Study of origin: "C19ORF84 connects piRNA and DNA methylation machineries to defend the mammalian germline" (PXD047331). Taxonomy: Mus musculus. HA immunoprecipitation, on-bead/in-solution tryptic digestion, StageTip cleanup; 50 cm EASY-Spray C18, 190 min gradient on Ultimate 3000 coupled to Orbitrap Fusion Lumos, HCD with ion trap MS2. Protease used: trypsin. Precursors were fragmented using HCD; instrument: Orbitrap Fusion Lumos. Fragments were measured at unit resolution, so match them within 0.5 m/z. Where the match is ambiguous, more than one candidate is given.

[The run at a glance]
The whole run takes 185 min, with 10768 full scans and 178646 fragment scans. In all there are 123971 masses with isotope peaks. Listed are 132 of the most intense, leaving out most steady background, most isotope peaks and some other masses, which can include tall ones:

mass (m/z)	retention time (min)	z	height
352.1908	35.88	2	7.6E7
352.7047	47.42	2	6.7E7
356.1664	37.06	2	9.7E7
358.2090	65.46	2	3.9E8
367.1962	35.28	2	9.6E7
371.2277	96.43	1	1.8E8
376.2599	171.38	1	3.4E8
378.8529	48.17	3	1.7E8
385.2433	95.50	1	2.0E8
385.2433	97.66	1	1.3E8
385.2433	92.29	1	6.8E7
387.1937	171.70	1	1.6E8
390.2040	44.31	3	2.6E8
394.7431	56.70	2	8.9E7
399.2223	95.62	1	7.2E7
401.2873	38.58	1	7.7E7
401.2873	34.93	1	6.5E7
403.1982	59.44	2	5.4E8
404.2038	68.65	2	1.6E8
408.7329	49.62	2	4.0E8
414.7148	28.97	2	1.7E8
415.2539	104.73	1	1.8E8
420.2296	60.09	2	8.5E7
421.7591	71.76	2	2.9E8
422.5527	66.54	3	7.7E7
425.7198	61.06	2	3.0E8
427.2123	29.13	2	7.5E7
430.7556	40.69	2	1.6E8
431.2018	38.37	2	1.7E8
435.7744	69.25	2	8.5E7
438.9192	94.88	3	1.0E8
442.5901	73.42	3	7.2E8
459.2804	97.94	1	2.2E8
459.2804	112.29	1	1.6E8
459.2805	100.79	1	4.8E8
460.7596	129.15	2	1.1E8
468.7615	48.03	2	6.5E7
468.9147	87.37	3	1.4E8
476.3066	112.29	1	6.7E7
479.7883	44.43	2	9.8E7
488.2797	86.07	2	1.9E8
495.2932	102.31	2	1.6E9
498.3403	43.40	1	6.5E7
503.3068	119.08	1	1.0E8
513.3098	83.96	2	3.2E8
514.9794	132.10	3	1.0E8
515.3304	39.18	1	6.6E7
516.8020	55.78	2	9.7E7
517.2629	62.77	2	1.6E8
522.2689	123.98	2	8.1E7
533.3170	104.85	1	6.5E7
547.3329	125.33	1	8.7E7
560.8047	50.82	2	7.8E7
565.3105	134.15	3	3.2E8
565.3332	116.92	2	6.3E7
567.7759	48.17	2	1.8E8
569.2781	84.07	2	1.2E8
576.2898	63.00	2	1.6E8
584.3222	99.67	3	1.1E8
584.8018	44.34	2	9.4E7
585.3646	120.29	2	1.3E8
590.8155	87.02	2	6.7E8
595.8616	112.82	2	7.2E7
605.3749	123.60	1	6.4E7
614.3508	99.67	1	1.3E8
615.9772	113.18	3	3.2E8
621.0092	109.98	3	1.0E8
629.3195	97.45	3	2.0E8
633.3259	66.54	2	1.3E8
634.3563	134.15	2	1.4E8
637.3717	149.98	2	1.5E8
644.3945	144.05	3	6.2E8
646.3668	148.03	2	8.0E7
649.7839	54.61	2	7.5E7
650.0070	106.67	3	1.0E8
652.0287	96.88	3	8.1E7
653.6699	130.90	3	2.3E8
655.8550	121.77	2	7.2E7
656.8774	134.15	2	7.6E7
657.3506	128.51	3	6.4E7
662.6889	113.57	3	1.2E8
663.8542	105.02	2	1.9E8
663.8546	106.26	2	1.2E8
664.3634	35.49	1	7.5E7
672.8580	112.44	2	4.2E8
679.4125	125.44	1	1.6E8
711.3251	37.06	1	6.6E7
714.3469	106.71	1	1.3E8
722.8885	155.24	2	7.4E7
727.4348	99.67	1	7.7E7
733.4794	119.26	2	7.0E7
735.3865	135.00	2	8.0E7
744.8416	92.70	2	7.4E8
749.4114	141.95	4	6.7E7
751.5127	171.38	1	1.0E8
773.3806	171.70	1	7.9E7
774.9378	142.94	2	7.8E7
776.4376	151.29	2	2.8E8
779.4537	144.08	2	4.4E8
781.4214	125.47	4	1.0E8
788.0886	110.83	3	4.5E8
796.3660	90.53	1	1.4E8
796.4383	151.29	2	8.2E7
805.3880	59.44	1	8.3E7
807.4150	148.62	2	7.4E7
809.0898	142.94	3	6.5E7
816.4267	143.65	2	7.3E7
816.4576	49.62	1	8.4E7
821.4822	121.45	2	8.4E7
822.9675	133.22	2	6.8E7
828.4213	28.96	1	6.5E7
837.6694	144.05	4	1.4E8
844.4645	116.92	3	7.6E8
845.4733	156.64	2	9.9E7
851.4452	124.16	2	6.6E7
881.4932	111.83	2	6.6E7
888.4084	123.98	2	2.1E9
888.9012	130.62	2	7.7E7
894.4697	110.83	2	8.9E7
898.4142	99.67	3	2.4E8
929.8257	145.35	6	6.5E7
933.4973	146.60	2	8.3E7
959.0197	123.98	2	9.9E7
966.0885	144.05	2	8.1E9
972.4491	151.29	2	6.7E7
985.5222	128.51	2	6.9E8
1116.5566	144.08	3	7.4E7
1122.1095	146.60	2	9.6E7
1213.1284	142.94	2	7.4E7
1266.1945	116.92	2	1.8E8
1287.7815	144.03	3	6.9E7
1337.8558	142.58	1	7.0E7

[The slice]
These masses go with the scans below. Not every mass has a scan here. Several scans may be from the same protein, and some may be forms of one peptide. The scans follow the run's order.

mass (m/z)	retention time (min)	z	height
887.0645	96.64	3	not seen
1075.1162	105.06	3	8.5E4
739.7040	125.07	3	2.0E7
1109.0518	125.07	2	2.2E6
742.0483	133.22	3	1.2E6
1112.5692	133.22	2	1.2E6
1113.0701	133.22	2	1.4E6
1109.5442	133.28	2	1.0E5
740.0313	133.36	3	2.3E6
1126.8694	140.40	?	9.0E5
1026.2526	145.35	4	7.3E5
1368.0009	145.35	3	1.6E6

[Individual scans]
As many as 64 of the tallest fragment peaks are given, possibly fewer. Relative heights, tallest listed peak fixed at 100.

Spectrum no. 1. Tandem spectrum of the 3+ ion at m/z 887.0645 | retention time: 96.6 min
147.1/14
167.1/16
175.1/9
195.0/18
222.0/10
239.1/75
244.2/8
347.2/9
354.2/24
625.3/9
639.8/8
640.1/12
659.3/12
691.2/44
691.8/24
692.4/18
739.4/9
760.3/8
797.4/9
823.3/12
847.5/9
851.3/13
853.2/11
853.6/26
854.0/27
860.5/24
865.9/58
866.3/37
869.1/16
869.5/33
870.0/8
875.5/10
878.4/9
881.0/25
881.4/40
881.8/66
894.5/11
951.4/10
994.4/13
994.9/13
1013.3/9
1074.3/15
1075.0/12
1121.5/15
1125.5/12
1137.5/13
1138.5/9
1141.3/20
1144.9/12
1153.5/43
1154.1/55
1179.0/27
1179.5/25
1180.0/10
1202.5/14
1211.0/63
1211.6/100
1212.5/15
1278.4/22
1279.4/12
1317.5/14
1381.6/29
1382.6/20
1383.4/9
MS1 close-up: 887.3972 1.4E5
Peak annotations: 175.1 [y1], 823.3 [y7], 894.5 [y8], 951.4 [y9], 1137.5 [y10], 1381.6 [y12], 691.2 [y12++], 760.3 [y13++], 994.9 [y17++], 1074.3 [y18++], 1125.5 [y19++], 1153.5 [y20++], 1211.0 [y21++], 853.6 [y22+++], 239.1 [b2], 354.2 [b3], 1013.3 [b9], 1141.3 [b10], 1278.4 [b11], 640.1 [b11++], 1179.0 [b21++], 881.4 [precursor-H2O+++], 1138.5 [y10 isotope], 1382.6 [y12 isotope]
Putative IDs:
- THDGTC[Carbamidomethyl]NNLQHPM[Oxidation]WGASLTAFER (confidence 0.99)
From: Peroxidasin homolog (Pxdn, Q3UQ28)

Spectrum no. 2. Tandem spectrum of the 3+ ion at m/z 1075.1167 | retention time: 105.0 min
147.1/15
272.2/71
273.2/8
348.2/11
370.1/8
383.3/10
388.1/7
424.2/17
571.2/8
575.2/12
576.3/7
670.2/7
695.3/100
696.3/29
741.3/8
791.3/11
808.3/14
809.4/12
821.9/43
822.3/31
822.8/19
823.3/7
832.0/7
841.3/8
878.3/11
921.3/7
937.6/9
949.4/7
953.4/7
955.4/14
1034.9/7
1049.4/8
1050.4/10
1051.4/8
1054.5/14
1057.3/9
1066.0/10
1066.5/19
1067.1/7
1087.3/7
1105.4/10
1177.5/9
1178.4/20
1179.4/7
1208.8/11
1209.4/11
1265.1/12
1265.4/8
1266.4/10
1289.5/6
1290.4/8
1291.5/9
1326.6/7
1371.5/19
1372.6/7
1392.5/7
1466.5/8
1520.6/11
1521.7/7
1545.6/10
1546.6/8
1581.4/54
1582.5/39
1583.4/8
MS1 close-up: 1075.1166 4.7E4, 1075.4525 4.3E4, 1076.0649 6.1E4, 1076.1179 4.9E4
Peak annotations: 272.2 [y2], 695.3 [y6], 348.2 [y6++], 808.3 [y7], 955.4 [y8], 1054.5 [y9], 571.2 [y10++], 1545.6 [y13], 821.9 [y14++], 1105.4 [b10], 1265.4 [b11], 1466.5 [b13], 1581.4 [b14], 1208.8 [b21++], 1265.1 [b22++], 370.1 [y3-NH3], 1087.3 [b10-H2O], 791.3 [b14++ or y7-NH3], 696.3 [y6 isotope], 1546.6 [y13 isotope], 1582.5 [b14 isotope]
Putative IDs:
- FSDGQHC[Carbamidomethyl]SSVC[Carbamidomethyl]SNDPPC[Carbamidomethyl]FSVM[Oxidation]IPPNDPR (confidence 0.90)
From: Peroxidasin homolog (Pxdn, Q3UQ28)

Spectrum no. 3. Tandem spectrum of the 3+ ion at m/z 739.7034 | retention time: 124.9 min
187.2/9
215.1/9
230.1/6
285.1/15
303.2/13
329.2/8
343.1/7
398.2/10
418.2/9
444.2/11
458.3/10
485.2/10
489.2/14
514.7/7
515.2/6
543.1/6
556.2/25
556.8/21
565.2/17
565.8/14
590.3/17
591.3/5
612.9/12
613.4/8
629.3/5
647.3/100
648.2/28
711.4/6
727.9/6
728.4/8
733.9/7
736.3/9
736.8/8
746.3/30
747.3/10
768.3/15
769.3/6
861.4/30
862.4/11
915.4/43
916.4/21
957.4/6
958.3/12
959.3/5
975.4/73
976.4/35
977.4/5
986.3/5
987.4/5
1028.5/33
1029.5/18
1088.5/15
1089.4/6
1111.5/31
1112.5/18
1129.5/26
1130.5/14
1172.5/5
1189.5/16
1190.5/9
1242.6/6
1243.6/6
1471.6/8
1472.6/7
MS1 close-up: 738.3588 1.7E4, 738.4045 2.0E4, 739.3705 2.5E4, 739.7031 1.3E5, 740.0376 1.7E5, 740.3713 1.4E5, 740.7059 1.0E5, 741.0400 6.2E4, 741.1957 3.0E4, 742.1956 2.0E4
Peak annotations: 303.2 [y3], 418.2 [y4], 489.2 [y5], 590.3 [y6], 647.3 [y7], 746.3 [y8], 861.4 [y9], 975.4 [y10], 1088.5 [y11], 1189.5 [y12], 398.2 [b3], 485.2 [b4], 711.4 [b6], 768.3 [b7], 915.4 [b8], 458.3 [b8++], 1028.5 [b9], 514.7 [b9++], 1129.5 [b10], 565.2 [b10++], 1242.6 [b11], 1471.6 [b13], 736.3 [b13++], 215.1 [y2-NH3], 629.3 [y7-H2O], 728.4 [y8-H2O], 957.4 [y10-H2O], 1172.5 [y12-NH3], 1111.5 [b10-H2O], 556.2 [b10-H2O++], 612.9 [b11-H2O++], 285.1 [b2 or y3-H2O], 733.9 [precursor-H2O+++], 591.3 [y6 isotope], 648.2 [y7 isotope], 747.3 [y8 isotope], 769.3 [b7 isotope], 862.4 [y9 isotope], 916.4 [b8 isotope], 976.4 [y10 isotope], 1029.5 [b9 isotope], 1089.4 [y11 isotope], 1112.5 [b10-H2O isotope], 1130.5 [b10 isotope], 1190.5 [y12 isotope], 1243.6 [b11 isotope], 1472.6 [b13 isotope]
Putative IDs:
- FHISPEGFLTINDVGTADAGR (confidence 0.99)
From: Peroxidasin homolog (Pxdn, Q3UQ28)

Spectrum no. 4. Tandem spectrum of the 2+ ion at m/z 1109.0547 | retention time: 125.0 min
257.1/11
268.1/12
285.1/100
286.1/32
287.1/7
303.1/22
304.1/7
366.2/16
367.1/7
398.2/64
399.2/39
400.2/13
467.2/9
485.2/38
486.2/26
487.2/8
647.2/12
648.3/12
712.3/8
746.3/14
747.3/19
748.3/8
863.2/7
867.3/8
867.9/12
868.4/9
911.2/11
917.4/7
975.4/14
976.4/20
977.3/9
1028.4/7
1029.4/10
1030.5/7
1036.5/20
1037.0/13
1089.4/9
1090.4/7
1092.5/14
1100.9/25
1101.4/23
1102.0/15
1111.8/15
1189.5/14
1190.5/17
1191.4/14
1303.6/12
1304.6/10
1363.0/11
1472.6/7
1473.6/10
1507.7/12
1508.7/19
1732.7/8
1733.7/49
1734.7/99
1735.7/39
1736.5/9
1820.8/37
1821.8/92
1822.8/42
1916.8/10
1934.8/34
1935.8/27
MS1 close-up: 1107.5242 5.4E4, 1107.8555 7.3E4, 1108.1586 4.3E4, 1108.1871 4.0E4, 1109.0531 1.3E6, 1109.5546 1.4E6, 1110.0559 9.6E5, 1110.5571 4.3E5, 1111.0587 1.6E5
The same neutral mass as scan 3, at another charge and at about the same time. Recurring here: scan 3's b3, b4, b9, y3, y7, y8, y10 and y12.
Peak annotations: 303.1 [y3], 647.2 [y7], 746.3 [y8], 975.4 [y10], 1189.5 [y12], 1732.7 [y17], 867.3 [y17++], 285.1 [b2], 398.2 [b3], 485.2 [b4], 1028.4 [b9], 467.2 [b4-H2O], 257.1 [a2], 1100.9 [precursor-NH3++]
Putative IDs:
- FHISPEGFLTINDVGTADAGR (confidence 0.90)
From: Peroxidasin homolog (Pxdn, Q3UQ28)

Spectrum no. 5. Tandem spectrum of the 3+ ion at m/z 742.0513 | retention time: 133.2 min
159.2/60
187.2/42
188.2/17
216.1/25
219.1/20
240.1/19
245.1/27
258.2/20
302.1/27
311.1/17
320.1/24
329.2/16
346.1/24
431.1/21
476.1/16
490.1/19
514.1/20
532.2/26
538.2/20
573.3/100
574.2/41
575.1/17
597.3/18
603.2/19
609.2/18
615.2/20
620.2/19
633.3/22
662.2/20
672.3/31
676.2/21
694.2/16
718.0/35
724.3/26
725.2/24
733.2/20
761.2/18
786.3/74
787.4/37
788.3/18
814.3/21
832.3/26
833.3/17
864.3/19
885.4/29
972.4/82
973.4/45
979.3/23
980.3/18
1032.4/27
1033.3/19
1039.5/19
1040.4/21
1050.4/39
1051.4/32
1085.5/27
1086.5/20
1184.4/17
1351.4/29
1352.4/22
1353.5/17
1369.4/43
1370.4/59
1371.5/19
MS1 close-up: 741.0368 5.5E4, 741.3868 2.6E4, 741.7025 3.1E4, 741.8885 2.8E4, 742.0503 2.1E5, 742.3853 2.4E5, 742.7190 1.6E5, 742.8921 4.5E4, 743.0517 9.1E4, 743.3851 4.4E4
Peak annotations: 476.1 [y4], 573.3 [y5], 672.3 [y6], 786.3 [y7], 885.4 [y8], 972.4 [y9], 1085.5 [y10], 216.1 [b2], 329.2 [b3], 620.2 [b6], 1040.4 [b10], 245.1 [y2-NH3], 311.1 [b3-H2O], 532.2 [b5-NH3], 603.2 [b6-NH3], 574.2 [y5 isotope], 787.4 [y7 isotope], 973.4 [y9 isotope], 1086.5 [y10 isotope]
Putative IDs:
- NTIGYASVSM[Oxidation]VLSVNVPDVSR (confidence 0.99)
From: Peroxidasin homolog (Pxdn, Q3UQ28)

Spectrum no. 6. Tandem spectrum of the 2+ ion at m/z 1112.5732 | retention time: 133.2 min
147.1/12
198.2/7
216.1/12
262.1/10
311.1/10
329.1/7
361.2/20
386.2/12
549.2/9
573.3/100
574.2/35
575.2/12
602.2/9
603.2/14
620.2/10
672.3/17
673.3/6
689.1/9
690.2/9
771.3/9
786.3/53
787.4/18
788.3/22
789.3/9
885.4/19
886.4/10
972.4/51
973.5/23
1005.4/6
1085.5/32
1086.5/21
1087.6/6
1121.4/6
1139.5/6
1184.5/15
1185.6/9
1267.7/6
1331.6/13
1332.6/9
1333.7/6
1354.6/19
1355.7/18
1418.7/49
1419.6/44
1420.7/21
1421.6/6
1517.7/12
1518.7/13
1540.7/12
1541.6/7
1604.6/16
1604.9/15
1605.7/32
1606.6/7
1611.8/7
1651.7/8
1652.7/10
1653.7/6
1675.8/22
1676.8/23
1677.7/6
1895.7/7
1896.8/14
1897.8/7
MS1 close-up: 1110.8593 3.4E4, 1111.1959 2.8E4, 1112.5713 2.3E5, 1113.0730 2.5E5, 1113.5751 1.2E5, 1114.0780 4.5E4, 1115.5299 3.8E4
Same neutral mass as scan 5, in a different charge state and at about the same time. The peaks in common include that scan's b3, b6, y5, y6, y7, y8, y9 and y10.
Peak annotations: 262.1 [y2], 361.2 [y3], 573.3 [y5], 672.3 [y6], 786.3 [y7], 885.4 [y8], 972.4 [y9], 1085.5 [y10], 1184.5 [y11], 1331.6 [y12], 1418.7 [y13], 1517.7 [y14], 1604.6 [y15], 1675.8 [y16], 1895.7 [y18], 1005.4 [y19++], 216.1 [b2], 329.1 [b3], 386.2 [b4], 549.2 [b5], 620.2 [b6], 1139.5 [b11], 1651.7 [b16], 198.2 [b2-H2O], 311.1 [b3-H2O], 602.2 [b6-H2O], 603.2 [b6-NH3], 689.1 [b7-H2O], 788.3 [b8-H2O], 1121.4 [b11-H2O], 574.2 [y5 isotope], 673.3 [y6 isotope], 787.4 [y7 isotope], 886.4 [y8 isotope], 973.5 [y9 isotope], 1086.5 [y10 isotope], 1185.6 [y11 isotope], 1332.6 [y12 isotope], 1419.6 [y13 isotope], 1518.7 [y14 isotope], 1652.7 [b16 isotope], 1676.8 [y16 isotope]
Putative IDs:
- NTIGYASVSM[Oxidation]VLSVNVPDVSR (confidence 0.99)
From: Peroxidasin homolog (Pxdn, Q3UQ28)

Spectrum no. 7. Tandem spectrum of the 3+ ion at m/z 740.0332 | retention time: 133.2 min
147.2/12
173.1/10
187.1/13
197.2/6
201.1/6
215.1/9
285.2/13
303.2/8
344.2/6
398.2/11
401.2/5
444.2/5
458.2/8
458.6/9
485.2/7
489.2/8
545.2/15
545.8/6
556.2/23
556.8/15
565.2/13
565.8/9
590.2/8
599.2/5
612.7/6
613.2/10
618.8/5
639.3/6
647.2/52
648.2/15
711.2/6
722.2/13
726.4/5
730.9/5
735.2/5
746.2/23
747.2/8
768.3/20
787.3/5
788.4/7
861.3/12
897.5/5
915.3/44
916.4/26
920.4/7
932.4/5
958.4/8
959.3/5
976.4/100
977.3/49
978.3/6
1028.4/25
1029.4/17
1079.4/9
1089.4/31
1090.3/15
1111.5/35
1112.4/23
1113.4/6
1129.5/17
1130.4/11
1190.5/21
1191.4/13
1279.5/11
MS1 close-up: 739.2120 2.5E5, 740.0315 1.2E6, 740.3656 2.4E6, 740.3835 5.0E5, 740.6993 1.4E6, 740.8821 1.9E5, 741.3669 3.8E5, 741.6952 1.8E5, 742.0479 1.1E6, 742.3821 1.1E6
Relative to scan 4, the neutral mass is about 0.98 Da heavier. The peaks in common include scan 4's b2, b3, b4, b9, y3, y7 and y8.
Peak annotations: 303.2 [y3], 489.2 [y5], 590.2 [y6], 647.2 [y7], 746.2 [y8], 861.3 [y9], 976.4 [y10], 1089.4 [y11], 545.2 [y11++], 1190.5 [y12], 285.2 [b2], 398.2 [b3], 485.2 [b4], 711.2 [b6], 768.3 [b7], 915.3 [b8], 458.6 [b8++], 1028.4 [b9], 1129.5 [b10], 565.2 [b10++], 215.1 [y2-NH3], 401.2 [y4-NH3], 897.5 [b8-H2O], 1111.5 [b10-H2O], 556.2 [b10-H2O++], 612.7 [b11-H2O++], 958.4 [b18++ or y19-H2O++], 648.2 [y7 isotope], 747.2 [y8 isotope], 916.4 [b8 isotope], 977.3 [y10 isotope], 1029.4 [b9 isotope], 1090.3 [y11 isotope], 1112.4 [b10-H2O isotope], 1130.4 [b10 isotope], 1191.4 [y12 isotope]
Putative IDs:
- FHISPEGFLTIN[Deamidated]DVGTADAGR (confidence 0.99)
From: Peroxidasin homolog (Pxdn, Q3UQ28)

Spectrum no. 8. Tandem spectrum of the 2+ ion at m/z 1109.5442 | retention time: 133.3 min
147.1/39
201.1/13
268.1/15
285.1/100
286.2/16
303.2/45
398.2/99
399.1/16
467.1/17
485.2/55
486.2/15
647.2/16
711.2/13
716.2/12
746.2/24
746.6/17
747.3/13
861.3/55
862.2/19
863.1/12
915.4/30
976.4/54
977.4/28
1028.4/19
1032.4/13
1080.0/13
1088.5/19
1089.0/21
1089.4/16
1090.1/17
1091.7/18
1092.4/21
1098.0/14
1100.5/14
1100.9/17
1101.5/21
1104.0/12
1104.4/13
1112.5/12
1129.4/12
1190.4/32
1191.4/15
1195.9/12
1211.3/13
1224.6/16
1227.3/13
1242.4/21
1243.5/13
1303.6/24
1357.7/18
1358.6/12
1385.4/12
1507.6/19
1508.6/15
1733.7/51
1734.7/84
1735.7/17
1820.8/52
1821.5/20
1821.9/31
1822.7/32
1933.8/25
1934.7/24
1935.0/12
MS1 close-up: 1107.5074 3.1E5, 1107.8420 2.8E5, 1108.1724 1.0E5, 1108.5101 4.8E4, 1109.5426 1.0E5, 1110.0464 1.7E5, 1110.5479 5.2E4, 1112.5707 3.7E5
Same neutral mass as scan 7, in a different charge state and at about the same time. Shared peaks include scan 7's b10, y3, y7, y8, y9, y10, y11 and y12.
Peak annotations: 303.2 [y3], 647.2 [y7], 746.2 [y8], 861.3 [y9], 976.4 [y10], 1089.4 [y11], 1190.4 [y12], 1303.6 [y13], 1507.6 [y15], 1733.7 [y17], 1820.8 [y18], 1933.8 [y19], 285.1 [b2], 398.2 [b3], 485.2 [b4], 711.2 [b6], 915.4 [b8], 1028.4 [b9], 1129.4 [b10], 1357.7 [b12], 268.1 [b2-NH3], 467.1 [b4-H2O], 1224.6 [b11-H2O], 1100.5 [precursor-H2O++], 399.1 [b3 isotope], 486.2 [b4 isotope], 862.2 [y9 isotope], 977.4 [y10 isotope], 1191.4 [y12 isotope], 1358.6 [b12 isotope], 1508.6 [y15 isotope], 1934.7 [y19 isotope]
Putative IDs:
- FHISPEGFLTIN[Deamidated]DVGTADAGR (confidence 0.98)
From: Peroxidasin homolog (Pxdn, Q3UQ28)

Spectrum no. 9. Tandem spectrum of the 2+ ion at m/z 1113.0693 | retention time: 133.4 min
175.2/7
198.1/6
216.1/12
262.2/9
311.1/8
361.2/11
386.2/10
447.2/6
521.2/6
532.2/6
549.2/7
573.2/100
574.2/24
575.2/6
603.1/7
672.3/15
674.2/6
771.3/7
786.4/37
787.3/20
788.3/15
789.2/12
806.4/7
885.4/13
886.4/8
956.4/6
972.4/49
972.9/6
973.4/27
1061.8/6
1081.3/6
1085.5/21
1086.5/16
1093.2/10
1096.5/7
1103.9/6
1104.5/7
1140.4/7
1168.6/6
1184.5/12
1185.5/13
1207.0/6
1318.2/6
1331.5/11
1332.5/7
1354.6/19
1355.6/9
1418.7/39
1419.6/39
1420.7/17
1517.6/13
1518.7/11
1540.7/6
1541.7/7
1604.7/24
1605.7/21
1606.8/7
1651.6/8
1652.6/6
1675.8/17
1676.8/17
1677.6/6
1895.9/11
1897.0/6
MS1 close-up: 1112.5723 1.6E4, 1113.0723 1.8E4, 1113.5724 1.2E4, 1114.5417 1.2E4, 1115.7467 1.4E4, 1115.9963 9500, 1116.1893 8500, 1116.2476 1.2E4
Peak annotations: 175.2 [y1], 262.2 [y2], 361.2 [y3], 573.2 [y5], 672.3 [y6], 786.4 [y7], 885.4 [y8], 972.4 [y9], 1085.5 [y10], 1184.5 [y11], 1331.5 [y12], 1418.7 [y13], 1517.6 [y14], 1604.7 [y15], 1675.8 [y16], 1895.9 [y18], 216.1 [b2], 386.2 [b4], 549.2 [b5], 806.4 [b8], 198.1 [b2-H2O], 311.1 [b3-H2O], 532.2 [b5-NH3], 603.1 [b6-NH3], 521.2 [a5], 574.2 [y5 isotope], 787.3 [y7 isotope], 886.4 [y8 isotope], 1086.5 [y10 isotope], 1332.5 [y12 isotope], 1419.6 [y13 isotope], 1518.7 [y14 isotope], 1605.7 [y15 isotope], 1676.8 [y16 isotope], 1897.0 [y18 isotope]
Putative IDs:
- NTIGYASVSM[Oxidation]VLSVNVPDVSR selected as M+1 (confidence 0.99)
From: Peroxidasin homolog (Pxdn, Q3UQ28)

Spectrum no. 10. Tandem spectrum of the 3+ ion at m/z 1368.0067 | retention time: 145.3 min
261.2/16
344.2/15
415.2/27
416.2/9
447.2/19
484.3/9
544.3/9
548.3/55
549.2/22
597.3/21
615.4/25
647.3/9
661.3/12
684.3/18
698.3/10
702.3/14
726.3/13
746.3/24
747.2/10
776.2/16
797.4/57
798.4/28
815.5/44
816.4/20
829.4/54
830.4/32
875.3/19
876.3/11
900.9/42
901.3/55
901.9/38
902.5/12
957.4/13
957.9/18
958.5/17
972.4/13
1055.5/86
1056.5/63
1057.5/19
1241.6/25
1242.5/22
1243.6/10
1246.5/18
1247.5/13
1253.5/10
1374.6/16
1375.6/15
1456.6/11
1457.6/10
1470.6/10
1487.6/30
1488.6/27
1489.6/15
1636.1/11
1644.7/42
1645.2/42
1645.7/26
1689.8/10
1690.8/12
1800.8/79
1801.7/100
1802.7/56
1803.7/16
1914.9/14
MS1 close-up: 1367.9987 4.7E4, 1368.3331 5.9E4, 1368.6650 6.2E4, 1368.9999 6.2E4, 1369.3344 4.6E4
Peak annotations: 261.2 [y2], 447.2 [y3], 548.3 [y4], 661.3 [y5], 829.4 [y7], 415.2 [y7++], 958.5 [y8], 1055.5 [y9], 1241.6 [y11], 1456.6 [y13], 1800.8 [y16], 901.3 [y16++], 957.9 [y17++], 1644.7 [y30++], 544.3 [b5], 615.4 [b6], 702.3 [b7], 815.5 [b8], 1689.8 [b16], 597.3 [b6-H2O], 684.3 [b7-H2O], 797.4 [b8-H2O], 972.4 [b19-H2O++], 549.2 [y4 isotope], 798.4 [b8-H2O isotope], 816.4 [b8 isotope], 830.4 [y7 isotope], 1056.5 [y9 isotope], 1242.5 [y11 isotope], 1457.6 [y13 isotope], 1690.8 [b16 isotope], 1801.7 [y16 isotope]
Putative IDs:
- VTPVFASIPSDM[Oxidation]TVEVGTNVQLPC[Carbamidomethyl]SSQGEPEPAITWNK (confidence 0.90)
From: Peroxidasin homolog (Pxdn, Q3UQ28)

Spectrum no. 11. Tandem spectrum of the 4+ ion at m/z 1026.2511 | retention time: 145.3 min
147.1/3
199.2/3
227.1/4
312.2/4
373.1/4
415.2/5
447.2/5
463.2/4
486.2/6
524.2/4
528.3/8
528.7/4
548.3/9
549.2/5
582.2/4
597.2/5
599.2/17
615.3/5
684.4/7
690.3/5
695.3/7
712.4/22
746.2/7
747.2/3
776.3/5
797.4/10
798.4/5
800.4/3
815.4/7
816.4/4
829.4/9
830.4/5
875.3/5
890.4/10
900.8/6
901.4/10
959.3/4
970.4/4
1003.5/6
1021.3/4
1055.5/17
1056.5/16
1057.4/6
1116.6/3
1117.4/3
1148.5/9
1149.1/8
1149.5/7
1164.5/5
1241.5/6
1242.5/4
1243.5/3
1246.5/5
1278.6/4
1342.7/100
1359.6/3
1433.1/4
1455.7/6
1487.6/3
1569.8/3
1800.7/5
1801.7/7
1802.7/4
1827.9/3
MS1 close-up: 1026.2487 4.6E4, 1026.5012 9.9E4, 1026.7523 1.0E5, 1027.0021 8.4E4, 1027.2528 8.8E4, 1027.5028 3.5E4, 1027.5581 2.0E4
Same neutral mass as scan 10, at another charge and at about the same time. The peaks in common include that scan's y3, y4, y7, y7++, y9, y11, y16 and y16++.
Peak annotations: 147.1 [y1], 447.2 [y3], 548.3 [y4], 829.4 [y7], 415.2 [y7++], 1055.5 [y9], 528.3 [y9++], 1241.5 [y11], 1800.7 [y16], 901.4 [y16++], 615.3 [b6], 815.4 [b8], 597.2 [b6-H2O], 684.4 [b7-H2O], 797.4 [b8-H2O], 798.4 [b8-H2O isotope], 816.4 [b8 isotope], 830.4 [y7 isotope], 1242.5 [y11 isotope]
Putative IDs:
- VTPVFASIPSDM[Oxidation]TVEVGTNVQLPC[Carbamidomethyl]SSQGEPEPAITWNK (confidence 0.90)
From: Peroxidasin homolog (Pxdn, Q3UQ28)

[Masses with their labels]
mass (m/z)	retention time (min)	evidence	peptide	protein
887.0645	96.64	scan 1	THDGTC[Carbamidomethyl]NNLQHPM[Oxidation]WGASLTAFER	Pxdn
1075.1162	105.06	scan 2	FSDGQHC[Carbamidomethyl]SSVC[Carbamidomethyl]SNDPPC[Carbamidomethyl]FSVM[Oxidation]IPPNDPR	Pxdn
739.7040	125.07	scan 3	FHISPEGFLTINDVGTADAGR	Pxdn
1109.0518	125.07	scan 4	FHISPEGFLTINDVGTADAGR	Pxdn
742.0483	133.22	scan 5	NTIGYASVSM[Oxidation]VLSVNVPDVSR	Pxdn
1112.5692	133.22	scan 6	NTIGYASVSM[Oxidation]VLSVNVPDVSR	Pxdn
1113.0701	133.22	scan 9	NTIGYASVSM[Oxidation]VLSVNVPDVSR selected as M+1	Pxdn
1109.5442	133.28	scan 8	FHISPEGFLTIN[Deamidated]DVGTADAGR	Pxdn
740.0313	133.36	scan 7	FHISPEGFLTIN[Deamidated]DVGTADAGR	Pxdn
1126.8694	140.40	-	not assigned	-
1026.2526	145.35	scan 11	VTPVFASIPSDM[Oxidation]TVEVGTNVQLPC[Carbamidomethyl]SSQGEPEPAITWNK	Pxdn
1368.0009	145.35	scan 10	VTPVFASIPSDM[Oxidation]TVEVGTNVQLPC[Carbamidomethyl]SSQGEPEPAITWNK	Pxdn

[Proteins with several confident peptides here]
- Scans 1, 2, 3, 4, 5, 6, 7, 8, 9, 10 and 11: 5 peptides of Peroxidasin homolog (Pxdn, Q3UQ28). These scans cover residues 520-557, 568-588, 595-615, 740-762 and 838-865 of its 1475 residues.